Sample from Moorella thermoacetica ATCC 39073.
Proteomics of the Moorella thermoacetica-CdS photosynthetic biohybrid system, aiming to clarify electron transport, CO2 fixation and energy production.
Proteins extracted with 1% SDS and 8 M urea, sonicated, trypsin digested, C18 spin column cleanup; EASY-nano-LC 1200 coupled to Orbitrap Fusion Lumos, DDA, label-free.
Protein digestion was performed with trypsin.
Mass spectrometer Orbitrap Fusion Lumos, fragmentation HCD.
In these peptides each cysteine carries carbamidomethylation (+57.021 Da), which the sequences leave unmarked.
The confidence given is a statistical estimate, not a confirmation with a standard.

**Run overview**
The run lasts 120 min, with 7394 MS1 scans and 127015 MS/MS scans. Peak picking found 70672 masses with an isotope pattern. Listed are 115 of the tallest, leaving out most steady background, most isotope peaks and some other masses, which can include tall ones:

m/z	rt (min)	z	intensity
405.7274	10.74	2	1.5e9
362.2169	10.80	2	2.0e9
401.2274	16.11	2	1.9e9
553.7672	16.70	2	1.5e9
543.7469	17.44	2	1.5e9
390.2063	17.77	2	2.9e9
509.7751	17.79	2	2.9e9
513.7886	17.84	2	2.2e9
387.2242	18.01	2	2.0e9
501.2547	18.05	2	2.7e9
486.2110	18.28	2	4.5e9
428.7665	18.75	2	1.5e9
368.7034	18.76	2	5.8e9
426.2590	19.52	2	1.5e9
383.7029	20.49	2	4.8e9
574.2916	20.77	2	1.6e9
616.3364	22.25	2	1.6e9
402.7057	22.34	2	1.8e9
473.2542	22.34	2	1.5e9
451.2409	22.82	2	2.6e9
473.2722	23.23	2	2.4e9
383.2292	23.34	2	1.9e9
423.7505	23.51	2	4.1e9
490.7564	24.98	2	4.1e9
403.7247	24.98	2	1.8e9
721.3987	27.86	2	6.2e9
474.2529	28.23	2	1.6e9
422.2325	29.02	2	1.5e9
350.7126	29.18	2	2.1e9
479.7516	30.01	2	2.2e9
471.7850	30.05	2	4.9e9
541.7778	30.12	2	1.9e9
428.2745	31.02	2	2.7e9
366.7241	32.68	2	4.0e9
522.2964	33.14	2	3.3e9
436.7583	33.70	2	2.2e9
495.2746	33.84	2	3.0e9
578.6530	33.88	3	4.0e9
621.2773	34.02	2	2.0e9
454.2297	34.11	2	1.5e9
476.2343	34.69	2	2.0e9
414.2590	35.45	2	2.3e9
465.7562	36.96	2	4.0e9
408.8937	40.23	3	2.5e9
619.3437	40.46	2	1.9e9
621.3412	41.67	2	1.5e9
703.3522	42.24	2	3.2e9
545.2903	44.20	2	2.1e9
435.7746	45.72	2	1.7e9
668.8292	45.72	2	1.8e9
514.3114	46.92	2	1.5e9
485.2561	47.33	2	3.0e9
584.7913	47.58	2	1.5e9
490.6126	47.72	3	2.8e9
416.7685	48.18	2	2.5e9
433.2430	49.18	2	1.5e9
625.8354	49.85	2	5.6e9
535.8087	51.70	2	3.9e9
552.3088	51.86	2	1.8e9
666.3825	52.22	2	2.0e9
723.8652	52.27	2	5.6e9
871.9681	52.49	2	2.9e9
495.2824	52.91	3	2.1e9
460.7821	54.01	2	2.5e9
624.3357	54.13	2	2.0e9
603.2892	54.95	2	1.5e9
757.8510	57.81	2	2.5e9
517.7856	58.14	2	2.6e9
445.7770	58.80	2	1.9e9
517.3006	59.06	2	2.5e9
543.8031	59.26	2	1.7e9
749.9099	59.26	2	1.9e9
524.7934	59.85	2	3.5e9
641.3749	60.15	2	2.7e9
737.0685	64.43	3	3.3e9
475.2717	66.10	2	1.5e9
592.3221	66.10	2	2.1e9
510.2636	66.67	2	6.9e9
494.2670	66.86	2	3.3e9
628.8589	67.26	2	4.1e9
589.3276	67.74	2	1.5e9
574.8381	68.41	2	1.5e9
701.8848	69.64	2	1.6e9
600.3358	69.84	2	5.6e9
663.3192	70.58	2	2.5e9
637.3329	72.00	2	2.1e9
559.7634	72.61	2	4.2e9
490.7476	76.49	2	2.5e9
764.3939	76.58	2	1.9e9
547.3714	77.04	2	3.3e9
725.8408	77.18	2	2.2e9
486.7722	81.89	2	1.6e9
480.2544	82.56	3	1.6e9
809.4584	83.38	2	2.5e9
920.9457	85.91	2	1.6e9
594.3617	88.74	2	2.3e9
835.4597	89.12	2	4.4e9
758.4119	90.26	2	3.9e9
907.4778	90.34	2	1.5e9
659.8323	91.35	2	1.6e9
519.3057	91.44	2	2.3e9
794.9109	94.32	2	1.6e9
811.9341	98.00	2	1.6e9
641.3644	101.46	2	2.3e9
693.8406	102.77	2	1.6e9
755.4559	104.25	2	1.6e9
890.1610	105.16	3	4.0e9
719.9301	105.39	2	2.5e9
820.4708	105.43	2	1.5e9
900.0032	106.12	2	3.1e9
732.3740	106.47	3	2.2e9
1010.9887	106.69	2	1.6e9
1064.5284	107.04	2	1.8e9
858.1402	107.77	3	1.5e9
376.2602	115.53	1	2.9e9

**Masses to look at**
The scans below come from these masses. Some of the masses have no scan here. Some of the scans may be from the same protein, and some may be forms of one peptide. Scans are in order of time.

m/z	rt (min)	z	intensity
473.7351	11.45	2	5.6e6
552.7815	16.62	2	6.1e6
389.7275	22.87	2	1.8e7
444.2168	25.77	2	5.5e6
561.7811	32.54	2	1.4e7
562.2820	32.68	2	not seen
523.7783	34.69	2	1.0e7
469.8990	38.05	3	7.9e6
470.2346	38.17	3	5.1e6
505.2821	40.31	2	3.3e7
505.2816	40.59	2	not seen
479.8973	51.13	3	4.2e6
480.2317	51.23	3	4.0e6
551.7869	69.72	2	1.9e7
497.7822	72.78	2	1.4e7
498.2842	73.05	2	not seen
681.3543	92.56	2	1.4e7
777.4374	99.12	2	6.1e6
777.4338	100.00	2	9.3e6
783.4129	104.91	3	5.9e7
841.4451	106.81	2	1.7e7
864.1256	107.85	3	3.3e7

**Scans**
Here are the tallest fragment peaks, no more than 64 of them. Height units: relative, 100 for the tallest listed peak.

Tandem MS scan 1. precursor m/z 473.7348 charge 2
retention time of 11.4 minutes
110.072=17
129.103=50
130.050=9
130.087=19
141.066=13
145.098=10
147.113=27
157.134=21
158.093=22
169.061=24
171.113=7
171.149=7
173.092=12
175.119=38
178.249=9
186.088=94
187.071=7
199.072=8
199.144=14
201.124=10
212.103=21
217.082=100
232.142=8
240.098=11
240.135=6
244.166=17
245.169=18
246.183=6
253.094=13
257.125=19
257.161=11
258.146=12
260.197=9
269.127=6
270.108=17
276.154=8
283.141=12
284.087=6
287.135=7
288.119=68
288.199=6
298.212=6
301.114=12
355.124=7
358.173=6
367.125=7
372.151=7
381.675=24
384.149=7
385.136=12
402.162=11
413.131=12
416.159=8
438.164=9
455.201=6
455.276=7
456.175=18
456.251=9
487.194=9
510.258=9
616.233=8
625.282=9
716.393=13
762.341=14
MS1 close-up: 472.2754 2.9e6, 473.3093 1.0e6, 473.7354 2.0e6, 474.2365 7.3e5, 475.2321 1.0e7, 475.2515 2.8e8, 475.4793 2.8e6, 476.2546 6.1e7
Peak assignments:
147.113  y1
276.154  y2
510.258  y4
625.282  y5
762.341  y6
381.675  y6++
129.103  y1-H2O
130.087  y1-NH3
258.146  y2-H2O
157.134  a2
110.072  H immonium
First choice: AIHDYAEK
Confidence: confident, 99%
Source protein: Recombinase family protein (MOOR_16770, A0A1J5JGT5, Neomoorella thermoacetica)

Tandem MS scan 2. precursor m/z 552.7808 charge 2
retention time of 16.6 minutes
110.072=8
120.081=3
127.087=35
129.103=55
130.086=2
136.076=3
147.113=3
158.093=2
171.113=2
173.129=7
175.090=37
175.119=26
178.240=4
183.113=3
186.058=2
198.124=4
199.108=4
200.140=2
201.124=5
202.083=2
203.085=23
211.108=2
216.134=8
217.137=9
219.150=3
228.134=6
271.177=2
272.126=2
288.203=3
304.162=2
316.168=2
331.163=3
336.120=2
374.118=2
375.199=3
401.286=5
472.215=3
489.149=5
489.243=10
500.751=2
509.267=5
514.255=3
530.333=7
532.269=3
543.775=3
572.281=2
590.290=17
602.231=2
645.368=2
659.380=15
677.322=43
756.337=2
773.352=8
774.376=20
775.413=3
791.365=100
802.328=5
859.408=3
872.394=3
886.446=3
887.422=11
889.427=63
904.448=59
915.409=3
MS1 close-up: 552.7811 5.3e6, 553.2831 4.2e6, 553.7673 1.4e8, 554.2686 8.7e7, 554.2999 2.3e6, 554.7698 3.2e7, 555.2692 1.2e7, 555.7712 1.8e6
Peak assignments:
175.119  y1
288.203  y2
401.286  y3
530.333  y4
659.380  y5
889.427  y7
509.267  y8++
216.134  b2
331.163  b3
158.093  y1-NH3
271.177  y2-NH3
872.394  y7-NH3
500.751  y8-NH3++
198.124  b2-H2O
199.108  b2-NH3
543.775  precursor-H2O++
374.118  int(DEE)
489.149  int(DDEE)
First choice: SKDDEEIIR
Confidence: confident, 99%
Source protein: Recombinase family protein (MOOR_16770, A0A1J5JGT5, Neomoorella thermoacetica)
Likely interfering peptide: AMINSTNAER, charge 2, m/z 553.77; its peaks: b2 203.085, y2 304.162, b3 316.168, y3 375.199, y4 489.243, y5 590.290, y6 677.322, y7 791.365, y8 904.448

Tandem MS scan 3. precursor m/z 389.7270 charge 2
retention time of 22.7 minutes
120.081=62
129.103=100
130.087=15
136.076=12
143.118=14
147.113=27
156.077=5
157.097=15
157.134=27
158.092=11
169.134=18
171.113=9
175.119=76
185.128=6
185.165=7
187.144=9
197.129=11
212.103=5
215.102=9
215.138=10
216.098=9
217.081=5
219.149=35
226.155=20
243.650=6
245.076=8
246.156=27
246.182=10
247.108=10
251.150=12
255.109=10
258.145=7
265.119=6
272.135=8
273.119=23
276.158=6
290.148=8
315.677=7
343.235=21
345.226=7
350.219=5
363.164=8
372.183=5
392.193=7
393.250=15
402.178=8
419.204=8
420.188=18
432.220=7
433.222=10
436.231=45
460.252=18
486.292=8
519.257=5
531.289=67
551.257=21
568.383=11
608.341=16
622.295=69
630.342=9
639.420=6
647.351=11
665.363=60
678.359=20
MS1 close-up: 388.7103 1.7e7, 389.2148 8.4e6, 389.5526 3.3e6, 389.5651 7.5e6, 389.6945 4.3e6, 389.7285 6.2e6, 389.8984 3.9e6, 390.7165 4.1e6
Peak assignments:
147.113  y1
246.182  y2
393.250  y3
608.341  y5
665.363  y6
171.113  b2
258.145  b3
129.103  y1-H2O
130.087  y1-NH3
647.351  y6-H2O
143.118  a2
255.109  int(GSQ-H2O)
273.119  int(GSQ)
363.164  int(SQF)
420.188  int(GSQF)
120.081  F immonium
First choice: LGSQFVK
Confidence: confident, 99%
Source protein: Recombinase family protein (MOOR_16770, A0A1J5JGT5, Neomoorella thermoacetica)

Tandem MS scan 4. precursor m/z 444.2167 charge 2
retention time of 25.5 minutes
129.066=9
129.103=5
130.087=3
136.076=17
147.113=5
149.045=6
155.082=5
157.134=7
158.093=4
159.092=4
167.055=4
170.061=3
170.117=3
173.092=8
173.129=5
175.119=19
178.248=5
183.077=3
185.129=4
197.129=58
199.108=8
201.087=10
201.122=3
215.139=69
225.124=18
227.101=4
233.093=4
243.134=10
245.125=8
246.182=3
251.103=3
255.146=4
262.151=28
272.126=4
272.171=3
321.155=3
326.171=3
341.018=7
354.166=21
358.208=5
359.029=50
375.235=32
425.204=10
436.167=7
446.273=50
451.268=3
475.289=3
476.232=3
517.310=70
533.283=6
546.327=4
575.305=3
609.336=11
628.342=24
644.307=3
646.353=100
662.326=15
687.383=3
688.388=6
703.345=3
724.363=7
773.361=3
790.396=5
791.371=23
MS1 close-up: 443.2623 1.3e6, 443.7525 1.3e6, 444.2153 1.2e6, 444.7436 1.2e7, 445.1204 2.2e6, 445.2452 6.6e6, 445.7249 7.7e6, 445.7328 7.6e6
Peak assignments:
175.119  y1
451.268  y3
609.336  y5
724.363  y6
158.093  y1-NH3
321.155  y2-NH3
354.166  y6-NH3++
251.103  a2
136.076  Y immonium
First choice: YDSAIYR
Confidence: fairly confident, 90%
Source protein: Recombinase family protein (MOOR_16770, A0A1J5JGT5, Neomoorella thermoacetica)

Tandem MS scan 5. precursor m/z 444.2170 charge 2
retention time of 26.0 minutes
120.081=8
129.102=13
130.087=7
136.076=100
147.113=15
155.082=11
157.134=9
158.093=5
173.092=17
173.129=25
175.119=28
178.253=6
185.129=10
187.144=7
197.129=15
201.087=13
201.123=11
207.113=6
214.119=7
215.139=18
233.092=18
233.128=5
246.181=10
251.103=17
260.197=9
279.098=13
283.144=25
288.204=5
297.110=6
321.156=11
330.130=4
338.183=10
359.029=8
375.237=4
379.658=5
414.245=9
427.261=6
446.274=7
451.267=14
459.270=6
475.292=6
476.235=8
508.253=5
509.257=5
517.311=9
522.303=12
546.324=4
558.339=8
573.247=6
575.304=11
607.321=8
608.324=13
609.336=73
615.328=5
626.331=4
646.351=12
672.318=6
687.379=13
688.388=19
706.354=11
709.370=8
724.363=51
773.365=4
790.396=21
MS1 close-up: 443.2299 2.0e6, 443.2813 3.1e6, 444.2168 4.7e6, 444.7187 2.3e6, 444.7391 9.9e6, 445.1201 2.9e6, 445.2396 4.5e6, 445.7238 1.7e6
Same precursor as scan 4. The peaks in common include that scan's y1, y3, y5 and y6.
Peak assignments:
175.119  y1
338.183  y2
451.267  y3
522.303  y4
609.336  y5
724.363  y6
279.098  b2
158.093  y1-NH3
321.156  y2-NH3
706.354  y6-H2O
251.103  a2
157.134  int(AI-CO)
185.129  int(AI)
136.076  Y immonium
First choice: YDSAIYR
Confidence: confident, 99%
Source protein: Recombinase family protein (MOOR_16770, A0A1J5JGT5, Neomoorella thermoacetica)

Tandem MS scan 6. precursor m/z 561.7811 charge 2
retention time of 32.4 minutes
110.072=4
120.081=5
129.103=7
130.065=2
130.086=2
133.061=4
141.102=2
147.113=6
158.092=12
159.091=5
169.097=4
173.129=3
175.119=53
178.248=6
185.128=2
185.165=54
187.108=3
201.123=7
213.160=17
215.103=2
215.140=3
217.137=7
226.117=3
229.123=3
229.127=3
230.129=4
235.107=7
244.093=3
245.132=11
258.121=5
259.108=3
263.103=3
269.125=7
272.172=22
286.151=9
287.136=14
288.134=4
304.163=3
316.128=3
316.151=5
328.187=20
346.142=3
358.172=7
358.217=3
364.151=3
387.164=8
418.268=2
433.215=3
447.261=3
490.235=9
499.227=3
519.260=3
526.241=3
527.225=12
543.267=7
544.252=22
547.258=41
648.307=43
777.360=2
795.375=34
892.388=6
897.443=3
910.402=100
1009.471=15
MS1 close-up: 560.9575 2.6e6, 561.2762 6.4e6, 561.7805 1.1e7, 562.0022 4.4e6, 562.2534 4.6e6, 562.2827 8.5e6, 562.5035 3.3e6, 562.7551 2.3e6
Peak assignments:
175.119  y1
433.215  y5
490.235  y6
547.258  y7
648.307  y8
795.375  y9
910.402  y10
1009.471  y11
213.160  b2
328.187  b3
158.092  y1-NH3
777.360  y9-H2O
892.388  y10-H2O
185.165  a2
187.108  int(VD-CO)
215.103  int(VD)
235.107  int(DF-CO)
263.103  int(DF)
346.142  int(DFT-H2O)
364.151  int(DFT)
120.081  F immonium
First choice: IVDFTGGGGGSR
Confidence: confident, 99%
Source protein: Recombinase family protein (MOOR_16770, A0A1J5JGT5, Neomoorella thermoacetica)

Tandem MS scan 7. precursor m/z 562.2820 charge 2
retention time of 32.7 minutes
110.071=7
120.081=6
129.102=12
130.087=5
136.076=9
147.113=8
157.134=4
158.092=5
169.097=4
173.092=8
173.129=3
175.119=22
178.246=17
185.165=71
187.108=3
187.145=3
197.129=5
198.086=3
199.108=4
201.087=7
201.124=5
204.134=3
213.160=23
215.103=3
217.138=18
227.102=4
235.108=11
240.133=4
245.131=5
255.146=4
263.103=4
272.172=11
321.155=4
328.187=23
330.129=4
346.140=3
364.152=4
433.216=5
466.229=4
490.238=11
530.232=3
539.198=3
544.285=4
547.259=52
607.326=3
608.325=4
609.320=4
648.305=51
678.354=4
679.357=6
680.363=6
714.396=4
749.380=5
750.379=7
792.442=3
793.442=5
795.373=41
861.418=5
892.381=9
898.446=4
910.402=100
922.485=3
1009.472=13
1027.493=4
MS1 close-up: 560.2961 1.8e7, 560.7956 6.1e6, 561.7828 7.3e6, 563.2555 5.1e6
Peak assignments:
175.119  y1
433.216  y5
490.238  y6
547.259  y7
648.305  y8
795.373  y9
910.402  y10
1009.472  y11
213.160  b2
328.187  b3
861.418  b10
158.092  y1-NH3
530.232  y7-NH3
185.165  a2
187.108  int(VD-CO)
215.103  int(VD)
235.108  int(DF-CO)
263.103  int(DF)
346.140  int(DFT-H2O)
364.152  int(DFT)
120.081  F immonium
First choice: IVDFTGGGGGSR selected as M+1
Confidence: confident, 99%
Source protein: Recombinase family protein (MOOR_16770, A0A1J5JGT5, Neomoorella thermoacetica)

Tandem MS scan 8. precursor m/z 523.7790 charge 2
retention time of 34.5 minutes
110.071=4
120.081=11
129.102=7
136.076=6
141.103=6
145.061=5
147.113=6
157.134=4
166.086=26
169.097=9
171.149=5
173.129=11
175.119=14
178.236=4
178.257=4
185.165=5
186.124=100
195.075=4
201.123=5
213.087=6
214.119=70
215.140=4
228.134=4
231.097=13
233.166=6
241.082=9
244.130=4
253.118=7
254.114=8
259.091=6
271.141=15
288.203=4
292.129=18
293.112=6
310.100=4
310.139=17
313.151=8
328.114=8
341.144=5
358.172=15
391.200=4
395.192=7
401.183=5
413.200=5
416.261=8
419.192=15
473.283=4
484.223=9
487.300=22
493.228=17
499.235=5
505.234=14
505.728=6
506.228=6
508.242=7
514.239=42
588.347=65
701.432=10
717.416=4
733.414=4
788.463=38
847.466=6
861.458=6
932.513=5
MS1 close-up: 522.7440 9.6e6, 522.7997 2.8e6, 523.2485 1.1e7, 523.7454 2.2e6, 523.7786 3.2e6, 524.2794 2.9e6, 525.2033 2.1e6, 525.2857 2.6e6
Peak assignments:
175.119  y1
288.203  y2
416.261  y3
487.300  y4
588.347  y5
701.432  y6
788.463  y7
259.091  b2
241.082  b2-H2O
328.114  b3-H2O
231.097  a2
First choice: EESITAQLR
Confidence: fairly confident, 95%
Source protein: Recombinase family protein (MOOR_16770, A0A1J5JGT5, Neomoorella thermoacetica)

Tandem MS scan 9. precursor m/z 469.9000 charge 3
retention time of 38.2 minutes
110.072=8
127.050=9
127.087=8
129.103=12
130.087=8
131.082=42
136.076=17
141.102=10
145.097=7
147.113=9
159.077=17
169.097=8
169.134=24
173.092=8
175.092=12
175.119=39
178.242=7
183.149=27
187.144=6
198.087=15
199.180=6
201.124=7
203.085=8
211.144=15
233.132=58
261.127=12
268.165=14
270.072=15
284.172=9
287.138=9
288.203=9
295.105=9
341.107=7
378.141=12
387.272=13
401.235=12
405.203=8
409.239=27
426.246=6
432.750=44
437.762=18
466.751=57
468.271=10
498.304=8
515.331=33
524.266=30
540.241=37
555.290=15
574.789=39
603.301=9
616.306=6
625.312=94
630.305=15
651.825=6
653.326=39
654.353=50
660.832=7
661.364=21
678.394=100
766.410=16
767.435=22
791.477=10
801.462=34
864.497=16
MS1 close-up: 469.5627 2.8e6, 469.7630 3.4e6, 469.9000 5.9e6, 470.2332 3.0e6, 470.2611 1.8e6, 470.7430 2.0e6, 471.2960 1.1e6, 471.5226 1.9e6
Peak assignments:
175.119  y1
288.203  y2
661.364  y5
409.239  y6++
466.751  y7++
524.266  y8++
574.789  y9++
625.312  y10++
660.832  y11++
159.077  b2
616.306  y10-H2O++
651.825  y11-H2O++
131.082  a2
First choice: SATTDDRPEFLR
Confidence: confident, 99%
Source protein: Recombinase family protein (MOOR_16770, A0A1J5JGT5, Neomoorella thermoacetica)
Likely interfering peptide: M[Oxidation]IYQVLR, charge 2, m/z 469.76; its peaks: b2 261.127, y3 387.272, y4 515.331, y5 678.394, y6 791.477

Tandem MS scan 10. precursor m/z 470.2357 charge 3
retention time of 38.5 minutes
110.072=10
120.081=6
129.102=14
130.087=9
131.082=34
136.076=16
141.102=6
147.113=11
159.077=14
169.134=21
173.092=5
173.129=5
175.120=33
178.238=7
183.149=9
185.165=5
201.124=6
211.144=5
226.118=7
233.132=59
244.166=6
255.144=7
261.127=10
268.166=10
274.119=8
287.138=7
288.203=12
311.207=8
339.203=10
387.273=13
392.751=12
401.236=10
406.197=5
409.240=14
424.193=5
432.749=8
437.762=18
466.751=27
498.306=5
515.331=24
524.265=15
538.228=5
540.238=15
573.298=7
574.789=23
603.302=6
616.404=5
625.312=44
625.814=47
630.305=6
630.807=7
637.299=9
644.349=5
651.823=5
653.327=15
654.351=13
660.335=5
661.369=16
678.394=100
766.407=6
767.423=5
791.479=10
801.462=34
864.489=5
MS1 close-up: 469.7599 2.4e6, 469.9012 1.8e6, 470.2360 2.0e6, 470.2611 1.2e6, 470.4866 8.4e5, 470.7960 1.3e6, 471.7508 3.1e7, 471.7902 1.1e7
Peak assignments:
175.120  y1
288.203  y2
661.369  y5
409.240  y6++
466.751  y7++
524.265  y8++
574.789  y9++
625.312  y10++
159.077  b2
651.823  y11-H2O++
131.082  a2
120.081  F immonium
625.814  y10++ iso1
First choice: SATTDDRPEFLR selected as M+1
Confidence: confident, 99%
Source protein: Recombinase family protein (MOOR_16770, A0A1J5JGT5, Neomoorella thermoacetica)

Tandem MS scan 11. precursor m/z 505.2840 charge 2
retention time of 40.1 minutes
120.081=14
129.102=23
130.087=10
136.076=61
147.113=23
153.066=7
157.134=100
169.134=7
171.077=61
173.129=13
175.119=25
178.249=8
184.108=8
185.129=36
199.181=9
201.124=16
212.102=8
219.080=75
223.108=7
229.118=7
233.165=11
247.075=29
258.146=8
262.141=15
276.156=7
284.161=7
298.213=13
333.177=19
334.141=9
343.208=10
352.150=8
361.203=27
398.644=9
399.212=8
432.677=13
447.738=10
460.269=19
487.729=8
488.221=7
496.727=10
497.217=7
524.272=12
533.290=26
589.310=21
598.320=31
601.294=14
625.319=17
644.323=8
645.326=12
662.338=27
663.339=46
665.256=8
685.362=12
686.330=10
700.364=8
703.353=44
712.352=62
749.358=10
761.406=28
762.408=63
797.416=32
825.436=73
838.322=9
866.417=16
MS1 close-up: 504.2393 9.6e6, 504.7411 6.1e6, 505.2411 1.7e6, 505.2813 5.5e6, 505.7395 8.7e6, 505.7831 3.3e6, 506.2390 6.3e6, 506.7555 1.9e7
Peak assignments:
147.113  y1
262.141  y2
524.272  y4
625.319  y5
712.352  y6
825.436  y7
185.129  b2
298.213  b3
129.102  y1-H2O
130.087  y1-NH3
157.134  a2
334.141  int(STY-H2O)
352.150  int(STY)
136.076  Y immonium
First choice: AIISTYVDK
Confidence: confident, 99%
Source protein: Recombinase family protein (MOOR_16770, A0A1J5JGT5, Neomoorella thermoacetica)
Likely interfering peptide: DMVESLGEK, charge 2, m/z 504.24; its peaks: b2 247.075, y2 276.156, y3 333.177, y5 533.290, y6 662.338, y7 761.406

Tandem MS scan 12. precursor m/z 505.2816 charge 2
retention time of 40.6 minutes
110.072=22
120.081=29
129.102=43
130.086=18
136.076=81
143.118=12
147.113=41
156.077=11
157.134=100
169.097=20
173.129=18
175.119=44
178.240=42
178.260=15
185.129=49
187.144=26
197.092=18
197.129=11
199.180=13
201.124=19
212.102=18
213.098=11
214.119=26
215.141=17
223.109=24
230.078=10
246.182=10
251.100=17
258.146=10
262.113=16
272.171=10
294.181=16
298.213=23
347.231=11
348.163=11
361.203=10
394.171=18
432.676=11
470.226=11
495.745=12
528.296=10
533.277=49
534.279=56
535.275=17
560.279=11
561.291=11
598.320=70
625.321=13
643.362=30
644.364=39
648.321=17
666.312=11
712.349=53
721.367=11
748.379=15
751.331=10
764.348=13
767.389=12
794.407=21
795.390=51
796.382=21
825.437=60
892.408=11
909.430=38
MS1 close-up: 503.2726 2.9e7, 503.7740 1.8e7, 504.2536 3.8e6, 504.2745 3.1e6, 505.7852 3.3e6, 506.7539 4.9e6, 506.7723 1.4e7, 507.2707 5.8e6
The same precursor as scan 11. The peaks in common include that scan's b2, b3, y1, y5, y6 and y7.
Peak assignments:
147.113  y1
625.321  y5
712.349  y6
825.437  y7
185.129  b2
298.213  b3
129.102  y1-H2O
130.086  y1-NH3
348.163  y6-NH3++
157.134  a2
136.076  Y immonium
First choice: AIISTYVDK
Confidence: confident, 99%
Source protein: Recombinase family protein (MOOR_16770, A0A1J5JGT5, Neomoorella thermoacetica)

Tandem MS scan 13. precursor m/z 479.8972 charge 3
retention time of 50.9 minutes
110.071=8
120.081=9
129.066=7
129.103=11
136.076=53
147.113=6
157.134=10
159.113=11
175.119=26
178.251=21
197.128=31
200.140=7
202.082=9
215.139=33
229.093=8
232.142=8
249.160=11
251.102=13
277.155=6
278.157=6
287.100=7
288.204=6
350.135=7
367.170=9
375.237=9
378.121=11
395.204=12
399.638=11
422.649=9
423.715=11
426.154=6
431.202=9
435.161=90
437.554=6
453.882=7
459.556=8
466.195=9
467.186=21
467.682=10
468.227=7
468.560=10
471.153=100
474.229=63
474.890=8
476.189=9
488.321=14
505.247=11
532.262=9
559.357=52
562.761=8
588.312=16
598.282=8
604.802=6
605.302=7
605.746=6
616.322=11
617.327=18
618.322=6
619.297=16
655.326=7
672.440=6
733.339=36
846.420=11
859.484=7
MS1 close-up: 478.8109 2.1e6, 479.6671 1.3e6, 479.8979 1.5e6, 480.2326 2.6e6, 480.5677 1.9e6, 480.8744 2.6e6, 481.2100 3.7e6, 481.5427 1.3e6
Peak assignments:
175.119  y1
395.204  y3
532.262  y4
619.297  y5
733.339  y6
367.170  y6++
846.420  y7
423.715  y7++
505.247  y8++
562.761  y9++
598.282  y10++
215.139  a2
350.135  int(ADY)
110.071  H immonium
136.076  Y immonium
First choice: EIADYLNSHGYR
Confidence: confident, 99%
Source protein: Recombinase family protein (MOOR_16770, A0A1J5JGT5, Neomoorella thermoacetica)

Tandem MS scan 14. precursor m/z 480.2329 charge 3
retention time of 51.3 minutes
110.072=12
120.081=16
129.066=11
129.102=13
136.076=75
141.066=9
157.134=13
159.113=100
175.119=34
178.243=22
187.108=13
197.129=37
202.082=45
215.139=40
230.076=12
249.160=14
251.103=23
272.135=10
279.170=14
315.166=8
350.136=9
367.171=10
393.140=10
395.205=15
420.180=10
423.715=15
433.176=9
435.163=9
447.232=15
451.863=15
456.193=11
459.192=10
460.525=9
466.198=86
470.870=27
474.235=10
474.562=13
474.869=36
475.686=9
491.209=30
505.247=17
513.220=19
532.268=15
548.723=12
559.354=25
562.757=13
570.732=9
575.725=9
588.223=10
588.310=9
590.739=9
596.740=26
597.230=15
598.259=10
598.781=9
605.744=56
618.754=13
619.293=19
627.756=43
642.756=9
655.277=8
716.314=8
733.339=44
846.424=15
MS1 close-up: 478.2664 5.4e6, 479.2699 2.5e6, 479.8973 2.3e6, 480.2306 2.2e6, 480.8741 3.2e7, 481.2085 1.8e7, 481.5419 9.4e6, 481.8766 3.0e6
Peak assignments:
175.119  y1
395.205  y3
532.268  y4
619.293  y5
733.339  y6
367.171  y6++
846.424  y7
423.715  y7++
505.247  y8++
562.757  y9++
716.314  y6-NH3
215.139  a2
315.166  int(LNS)
350.136  int(ADY)
110.072  H immonium
136.076  Y immonium
First choice: EIADYLNSHGYR selected as M+1
Confidence: confident, 99%
Source protein: Recombinase family protein (MOOR_16770, A0A1J5JGT5, Neomoorella thermoacetica)

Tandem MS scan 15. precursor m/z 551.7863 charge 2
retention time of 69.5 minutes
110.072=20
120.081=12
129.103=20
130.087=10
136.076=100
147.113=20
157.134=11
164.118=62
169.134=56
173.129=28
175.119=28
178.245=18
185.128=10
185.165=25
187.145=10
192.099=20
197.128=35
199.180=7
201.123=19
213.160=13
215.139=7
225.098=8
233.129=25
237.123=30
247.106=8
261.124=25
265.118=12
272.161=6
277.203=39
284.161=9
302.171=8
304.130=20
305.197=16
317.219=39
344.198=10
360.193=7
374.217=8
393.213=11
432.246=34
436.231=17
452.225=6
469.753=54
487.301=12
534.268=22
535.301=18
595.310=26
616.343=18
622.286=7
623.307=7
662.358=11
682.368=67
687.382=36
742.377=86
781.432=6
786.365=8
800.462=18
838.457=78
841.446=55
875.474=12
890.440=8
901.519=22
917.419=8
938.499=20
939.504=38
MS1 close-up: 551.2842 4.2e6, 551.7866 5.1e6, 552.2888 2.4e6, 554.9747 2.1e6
Peak assignments:
175.119  y1
436.231  y3
535.301  y4
682.368  y5
781.432  y6
838.457  y7
939.504  y8
265.118  b2
247.106  b2-H2O
304.130  b3-H2O
237.123  a2
120.081  F immonium
136.076  Y immonium
First choice: YTGVFVFNR
Confidence: confident, 99%
Source protein: Recombinase family protein (MOOR_16770, A0A1J5JGT5, Neomoorella thermoacetica)
Likely interfering peptide: YPFVYDLGK, charge 2, m/z 551.28; its peaks: y1 147.113, b2 261.124, y3 317.219, y4 432.246, y5 595.310, y7 841.446, y8 938.499

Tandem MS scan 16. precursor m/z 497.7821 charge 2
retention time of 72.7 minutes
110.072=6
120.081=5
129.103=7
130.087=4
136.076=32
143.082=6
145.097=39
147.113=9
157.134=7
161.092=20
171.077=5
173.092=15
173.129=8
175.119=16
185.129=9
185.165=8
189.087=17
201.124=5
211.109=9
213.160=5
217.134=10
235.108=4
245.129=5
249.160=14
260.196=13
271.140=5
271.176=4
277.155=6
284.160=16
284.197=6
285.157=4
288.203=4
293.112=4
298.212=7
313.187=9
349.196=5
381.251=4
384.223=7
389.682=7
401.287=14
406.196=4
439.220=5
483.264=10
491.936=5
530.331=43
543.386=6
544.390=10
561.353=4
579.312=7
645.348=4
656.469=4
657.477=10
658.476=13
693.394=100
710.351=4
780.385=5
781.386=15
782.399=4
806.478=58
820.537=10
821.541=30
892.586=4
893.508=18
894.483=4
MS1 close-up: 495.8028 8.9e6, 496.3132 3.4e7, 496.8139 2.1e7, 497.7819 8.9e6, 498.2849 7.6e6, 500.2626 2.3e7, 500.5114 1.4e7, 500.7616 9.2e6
Peak assignments:
175.119  y1
288.203  y2
401.287  y3
530.331  y4
693.394  y5
806.478  y6
893.508  y7
189.087  b2
271.176  y2-NH3
171.077  b2-H2O
284.160  b3-H2O
161.092  a2
173.129  int(SL-CO)
201.124  int(SL)
249.160  int(LY-CO)
277.155  int(LY)
293.112  int(YE)
406.196  int(LYE)
136.076  Y immonium
First choice: TSLYEILR
Confidence: confident, 99%
Source protein: Recombinase family protein (MOOR_16770, A0A1J5JGT5, Neomoorella thermoacetica)

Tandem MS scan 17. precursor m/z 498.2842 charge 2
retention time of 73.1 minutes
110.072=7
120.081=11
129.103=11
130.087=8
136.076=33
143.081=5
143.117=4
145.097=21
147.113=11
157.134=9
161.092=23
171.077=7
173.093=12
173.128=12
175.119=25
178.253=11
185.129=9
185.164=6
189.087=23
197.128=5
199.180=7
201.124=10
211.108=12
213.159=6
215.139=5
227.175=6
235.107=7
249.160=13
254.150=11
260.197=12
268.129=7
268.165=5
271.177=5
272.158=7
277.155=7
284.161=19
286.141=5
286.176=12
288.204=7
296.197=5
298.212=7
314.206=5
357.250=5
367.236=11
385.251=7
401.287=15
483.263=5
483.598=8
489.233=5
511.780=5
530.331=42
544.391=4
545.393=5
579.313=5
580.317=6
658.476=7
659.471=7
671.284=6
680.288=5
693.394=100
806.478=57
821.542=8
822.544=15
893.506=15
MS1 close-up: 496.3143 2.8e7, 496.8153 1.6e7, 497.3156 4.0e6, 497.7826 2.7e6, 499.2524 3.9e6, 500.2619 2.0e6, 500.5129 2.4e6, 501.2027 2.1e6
Peak assignments:
175.119  y1
288.204  y2
401.287  y3
530.331  y4
693.394  y5
806.478  y6
893.506  y7
189.087  b2
271.177  y2-NH3
171.077  b2-H2O
284.161  b3-H2O
161.092  a2
173.128  int(SL-CO)
199.180  int(IL-CO)
201.124  int(SL)
227.175  int(IL)
249.160  int(LY-CO)
277.155  int(LY)
136.076  Y immonium
First choice: TSLYEILR selected as M+1
Confidence: confident, 99%
Source protein: Recombinase family protein (MOOR_16770, A0A1J5JGT5, Neomoorella thermoacetica)

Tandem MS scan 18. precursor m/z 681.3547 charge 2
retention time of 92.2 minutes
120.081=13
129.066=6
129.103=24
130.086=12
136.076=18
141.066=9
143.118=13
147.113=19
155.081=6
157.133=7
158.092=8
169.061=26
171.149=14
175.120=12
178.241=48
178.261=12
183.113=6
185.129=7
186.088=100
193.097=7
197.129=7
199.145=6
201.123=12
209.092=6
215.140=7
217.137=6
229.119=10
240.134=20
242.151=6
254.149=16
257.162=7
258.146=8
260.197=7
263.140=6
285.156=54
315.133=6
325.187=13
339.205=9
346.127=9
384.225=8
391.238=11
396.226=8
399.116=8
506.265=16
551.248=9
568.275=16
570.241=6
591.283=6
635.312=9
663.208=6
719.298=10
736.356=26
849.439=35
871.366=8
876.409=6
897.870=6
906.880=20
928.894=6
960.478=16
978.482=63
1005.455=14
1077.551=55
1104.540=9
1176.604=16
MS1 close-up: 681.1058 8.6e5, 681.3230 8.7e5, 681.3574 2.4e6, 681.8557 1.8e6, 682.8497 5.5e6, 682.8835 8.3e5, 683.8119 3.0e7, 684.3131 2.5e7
Peak assignments:
147.113  y1
260.197  y2
391.238  y3
506.265  y4
635.312  y5
736.356  y6
849.439  y7
978.482  y8
1077.551  y9
186.088  b2
285.156  b3
384.225  b4
129.103  y1-H2O
130.086  y1-NH3
960.478  y8-H2O
169.061  b2-NH3
158.092  a2
257.162  a3
171.149  int(VV-CO)
197.129  int(LT-H2O)
199.145  int(VV)
201.123  int(VE-CO)
215.140  int(LT)
229.119  int(VE)
346.127  int(TED)
First choice: ANVVELTEDMIK
Confidence: confident, 99%
Source protein: Recombinase family protein (MOOR_16770, A0A1J5JGT5, Neomoorella thermoacetica)

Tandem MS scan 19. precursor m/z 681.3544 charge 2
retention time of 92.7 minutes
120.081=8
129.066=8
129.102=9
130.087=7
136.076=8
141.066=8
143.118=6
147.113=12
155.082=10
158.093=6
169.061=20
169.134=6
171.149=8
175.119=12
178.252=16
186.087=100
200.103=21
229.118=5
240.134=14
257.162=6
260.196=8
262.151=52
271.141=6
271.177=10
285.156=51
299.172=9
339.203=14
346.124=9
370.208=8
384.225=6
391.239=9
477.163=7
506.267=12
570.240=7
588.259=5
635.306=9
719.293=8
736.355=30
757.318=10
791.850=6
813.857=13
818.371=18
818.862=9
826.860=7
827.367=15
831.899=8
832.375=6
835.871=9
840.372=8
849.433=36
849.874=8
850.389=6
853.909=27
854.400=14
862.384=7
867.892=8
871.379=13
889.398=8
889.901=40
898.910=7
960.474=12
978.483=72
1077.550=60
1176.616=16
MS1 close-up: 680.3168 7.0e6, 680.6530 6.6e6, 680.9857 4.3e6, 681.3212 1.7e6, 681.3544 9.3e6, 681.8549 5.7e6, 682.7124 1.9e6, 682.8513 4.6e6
Same precursor as scan 18. Recurring here: scan 18's y2, y3, y4, y5, y6, y7, y8 and y9.
Peak assignments:
147.113  y1
260.196  y2
391.239  y3
506.267  y4
635.306  y5
736.355  y6
849.433  y7
978.483  y8
1077.550  y9
1176.616  y10
186.087  b2
285.156  b3
384.225  b4
129.102  y1-H2O
130.087  y1-NH3
960.474  y8-H2O
169.061  b2-NH3
158.093  a2
257.162  a3
229.118  int(VE)
346.124  int(TED)
477.163  int(TEDM)
First choice: ANVVELTEDMIK
Confidence: confident, 99%
Source protein: Recombinase family protein (MOOR_16770, A0A1J5JGT5, Neomoorella thermoacetica)

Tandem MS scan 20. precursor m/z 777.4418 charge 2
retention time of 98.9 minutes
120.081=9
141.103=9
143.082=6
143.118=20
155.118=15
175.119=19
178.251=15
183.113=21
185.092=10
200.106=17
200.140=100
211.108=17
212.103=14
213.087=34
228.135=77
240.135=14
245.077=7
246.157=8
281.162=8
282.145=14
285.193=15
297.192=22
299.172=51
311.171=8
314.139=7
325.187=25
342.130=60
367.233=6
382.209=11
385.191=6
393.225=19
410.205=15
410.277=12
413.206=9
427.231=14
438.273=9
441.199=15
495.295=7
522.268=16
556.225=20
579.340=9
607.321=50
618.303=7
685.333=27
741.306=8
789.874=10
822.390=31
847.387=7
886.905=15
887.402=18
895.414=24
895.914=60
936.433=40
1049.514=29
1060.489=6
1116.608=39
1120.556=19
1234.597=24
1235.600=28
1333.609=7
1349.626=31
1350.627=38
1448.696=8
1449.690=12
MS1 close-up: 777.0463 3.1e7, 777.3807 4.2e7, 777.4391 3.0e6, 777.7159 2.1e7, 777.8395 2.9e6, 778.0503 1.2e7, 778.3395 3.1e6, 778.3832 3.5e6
Peak assignments:
175.119  y1
607.321  y5
1116.608  y10
325.187  b4
438.273  b5
297.192  a4
410.277  a5
120.081  F immonium
First choice: IPGGLPAIIDPSTFR
Confidence: fairly confident, 90%
Source protein: Recombinase family protein (MOOR_16770, A0A1J5JGT5, Neomoorella thermoacetica)
Likely interfering peptide: NLAAGIPDEVDNALNHYEFAR, charge 3, m/z 777.05; its peaks: b2 228.135, y2 246.157, b3 299.172, y3 393.225, b5 427.231, y4 522.268, y5 685.333, y6 822.390, y7 936.433, y8 1049.514, y9 1120.556, y10 1234.597, y11 1349.626, y12 1448.696

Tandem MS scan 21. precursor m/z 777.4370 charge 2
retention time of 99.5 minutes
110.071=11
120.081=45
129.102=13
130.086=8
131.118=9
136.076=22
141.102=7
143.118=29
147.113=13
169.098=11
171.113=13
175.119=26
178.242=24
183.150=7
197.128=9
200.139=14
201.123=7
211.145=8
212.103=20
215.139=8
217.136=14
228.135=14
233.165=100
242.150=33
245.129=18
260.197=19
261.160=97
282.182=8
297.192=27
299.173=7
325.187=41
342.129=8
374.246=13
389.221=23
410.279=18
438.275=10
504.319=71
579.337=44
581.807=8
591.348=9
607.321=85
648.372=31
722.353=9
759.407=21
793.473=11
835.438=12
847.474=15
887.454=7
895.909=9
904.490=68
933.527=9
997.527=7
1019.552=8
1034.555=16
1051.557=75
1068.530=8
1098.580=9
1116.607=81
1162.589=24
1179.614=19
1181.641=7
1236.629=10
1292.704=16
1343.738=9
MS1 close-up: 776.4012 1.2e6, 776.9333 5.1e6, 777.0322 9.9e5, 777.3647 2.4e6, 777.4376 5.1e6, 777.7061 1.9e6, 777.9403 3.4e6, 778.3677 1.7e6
Same precursor as scan 20. Recurring here: scan 20's b4, b5, y1, y5 and y10.
Peak assignments:
175.119  y1
607.321  y5
722.353  y6
835.438  y7
1019.552  y9
1116.607  y10
1343.738  y13
211.145  b2
325.187  b4
438.275  b5
183.150  a2
297.192  a4
410.279  a5
212.103  int(PGG)
228.135  int(GGL)
282.182  int(LPA)
120.081  F immonium
First choice: IPGGLPAIIDPSTFR
Confidence: confident, 99%
Source protein: Recombinase family protein (MOOR_16770, A0A1J5JGT5, Neomoorella thermoacetica)

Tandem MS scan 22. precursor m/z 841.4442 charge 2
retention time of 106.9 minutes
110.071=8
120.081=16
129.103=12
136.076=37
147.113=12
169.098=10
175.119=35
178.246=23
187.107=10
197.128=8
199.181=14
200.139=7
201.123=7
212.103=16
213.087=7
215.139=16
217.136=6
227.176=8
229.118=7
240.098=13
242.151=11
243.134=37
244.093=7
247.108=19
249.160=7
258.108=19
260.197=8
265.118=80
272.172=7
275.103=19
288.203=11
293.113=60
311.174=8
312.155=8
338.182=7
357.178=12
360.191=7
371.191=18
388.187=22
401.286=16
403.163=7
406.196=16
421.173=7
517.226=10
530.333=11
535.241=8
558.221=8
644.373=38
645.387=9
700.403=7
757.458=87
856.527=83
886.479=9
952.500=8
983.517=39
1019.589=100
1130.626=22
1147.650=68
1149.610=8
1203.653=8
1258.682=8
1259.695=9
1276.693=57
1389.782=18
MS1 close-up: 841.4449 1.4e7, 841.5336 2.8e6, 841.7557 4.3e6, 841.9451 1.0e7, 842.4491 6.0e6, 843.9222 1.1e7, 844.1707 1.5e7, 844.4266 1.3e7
Peak assignments:
175.119  y1
288.203  y2
401.286  y3
530.333  y4
644.373  y5
757.458  y6
856.527  y7
1019.589  y8
1147.650  y9
1276.693  y10
1389.782  y11
293.113  b2
406.196  b3
535.241  b4
1130.626  y9-NH3
1258.682  y10-H2O
275.103  b2-H2O
388.187  b3-H2O
517.226  b4-H2O
265.118  a2
199.181  int(LI-CO)
215.139  int(LE-CO)
227.176  int(LI)
240.098  int(EQ-H2O)
243.134  int(LE)
244.093  int(NE)
258.108  int(EQ)
357.178  int(LNE)
371.191  int(LEQ)
403.163  int(EQY-H2O)
421.173  int(EQY)
136.076  Y immonium
1259.695  y10-H2O iso1
First choice: EYLEQYVLNELIR
Confidence: confident, 99%
Source protein: Recombinase family protein (MOOR_16770, A0A1J5JGT5, Neomoorella thermoacetica)

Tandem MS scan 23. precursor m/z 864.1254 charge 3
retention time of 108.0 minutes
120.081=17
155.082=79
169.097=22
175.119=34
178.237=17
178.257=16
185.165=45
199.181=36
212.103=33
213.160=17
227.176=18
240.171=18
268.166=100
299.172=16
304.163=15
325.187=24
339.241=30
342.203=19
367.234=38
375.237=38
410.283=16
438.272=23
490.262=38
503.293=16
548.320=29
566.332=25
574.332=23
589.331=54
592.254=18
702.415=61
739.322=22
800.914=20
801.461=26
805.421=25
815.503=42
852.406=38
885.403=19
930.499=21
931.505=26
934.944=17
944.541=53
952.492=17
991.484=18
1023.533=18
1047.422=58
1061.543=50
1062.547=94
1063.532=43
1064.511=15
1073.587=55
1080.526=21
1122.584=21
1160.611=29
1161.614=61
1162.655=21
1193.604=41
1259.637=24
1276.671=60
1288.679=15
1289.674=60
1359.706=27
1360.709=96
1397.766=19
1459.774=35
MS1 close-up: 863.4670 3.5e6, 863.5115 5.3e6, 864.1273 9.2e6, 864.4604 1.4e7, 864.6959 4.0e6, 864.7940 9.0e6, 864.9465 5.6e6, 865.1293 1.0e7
Peak assignments:
175.119  y1
934.944  y15++
268.166  b3
325.187  b4
438.272  b5
240.171  a3
120.081  F immonium
First choice: IPGGLPAIIDPSTFREVQKM[Oxidation]MDR selected as M+3
Confidence: doubtful, 35%
Could also be: IPGGLPAIIDPSTFREVQKMM[Oxidation]DR selected as M+3 [doubtful, 35%]
The peaks do not settle the modification site.
Source protein: Recombinase family protein (MOOR_16770, A0A1J5JGT5, Neomoorella thermoacetica), if the peptide is right

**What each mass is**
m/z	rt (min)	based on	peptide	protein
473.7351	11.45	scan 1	AIHDYAEK	Recombinase family protein (A0A1J5JGT5)
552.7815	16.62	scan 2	SKDDEEIIR	Recombinase family protein (A0A1J5JGT5)
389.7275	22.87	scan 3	LGSQFVK	Recombinase family protein (A0A1J5JGT5)
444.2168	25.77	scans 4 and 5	YDSAIYR	Recombinase family protein (A0A1J5JGT5)
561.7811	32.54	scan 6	IVDFTGGGGGSR	Recombinase family protein (A0A1J5JGT5)
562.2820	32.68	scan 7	IVDFTGGGGGSR selected as M+1	Recombinase family protein (A0A1J5JGT5)
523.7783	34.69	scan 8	EESITAQLR	Recombinase family protein (A0A1J5JGT5)
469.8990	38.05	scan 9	SATTDDRPEFLR	Recombinase family protein (A0A1J5JGT5)
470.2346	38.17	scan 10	SATTDDRPEFLR selected as M+1	Recombinase family protein (A0A1J5JGT5)
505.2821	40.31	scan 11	AIISTYVDK	Recombinase family protein (A0A1J5JGT5)
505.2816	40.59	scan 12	AIISTYVDK	Recombinase family protein (A0A1J5JGT5)
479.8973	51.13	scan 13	EIADYLNSHGYR	Recombinase family protein (A0A1J5JGT5)
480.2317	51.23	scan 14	EIADYLNSHGYR selected as M+1	Recombinase family protein (A0A1J5JGT5)
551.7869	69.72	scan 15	YTGVFVFNR	Recombinase family protein (A0A1J5JGT5)
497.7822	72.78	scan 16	TSLYEILR	Recombinase family protein (A0A1J5JGT5)
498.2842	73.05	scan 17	TSLYEILR selected as M+1	Recombinase family protein (A0A1J5JGT5)
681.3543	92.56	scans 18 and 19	ANVVELTEDMIK	Recombinase family protein (A0A1J5JGT5)
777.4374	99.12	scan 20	IPGGLPAIIDPSTFR	Recombinase family protein (A0A1J5JGT5)
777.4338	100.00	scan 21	IPGGLPAIIDPSTFR	Recombinase family protein (A0A1J5JGT5)
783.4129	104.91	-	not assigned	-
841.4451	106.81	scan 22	EYLEQYVLNELIR	Recombinase family protein (A0A1J5JGT5)
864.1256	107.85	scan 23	IPGGLPAIIDPSTFREVQKM[Oxidation]MDR selected as M+3 (only a guess)	Recombinase family protein (A0A1J5JGT5), if the peptide is right

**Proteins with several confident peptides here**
- Scans 1, 2, 3, 4, 5, 6, 7, 8, 9, 10, 11, 12, 13, 14, 15, 16, 17, 18, 19, 20, 21 and 22: 14 peptides of Recombinase family protein (MOOR_16770, A0A1J5JGT5, Neomoorella thermoacetica). These scans cover residues 16-32, 47-58, 86-92, 193-204, 207-221, 225-233, 247-270, 343-355, 439-450, 470-478 and 492-503 of its 554 residues. Scan 23 may belong here too.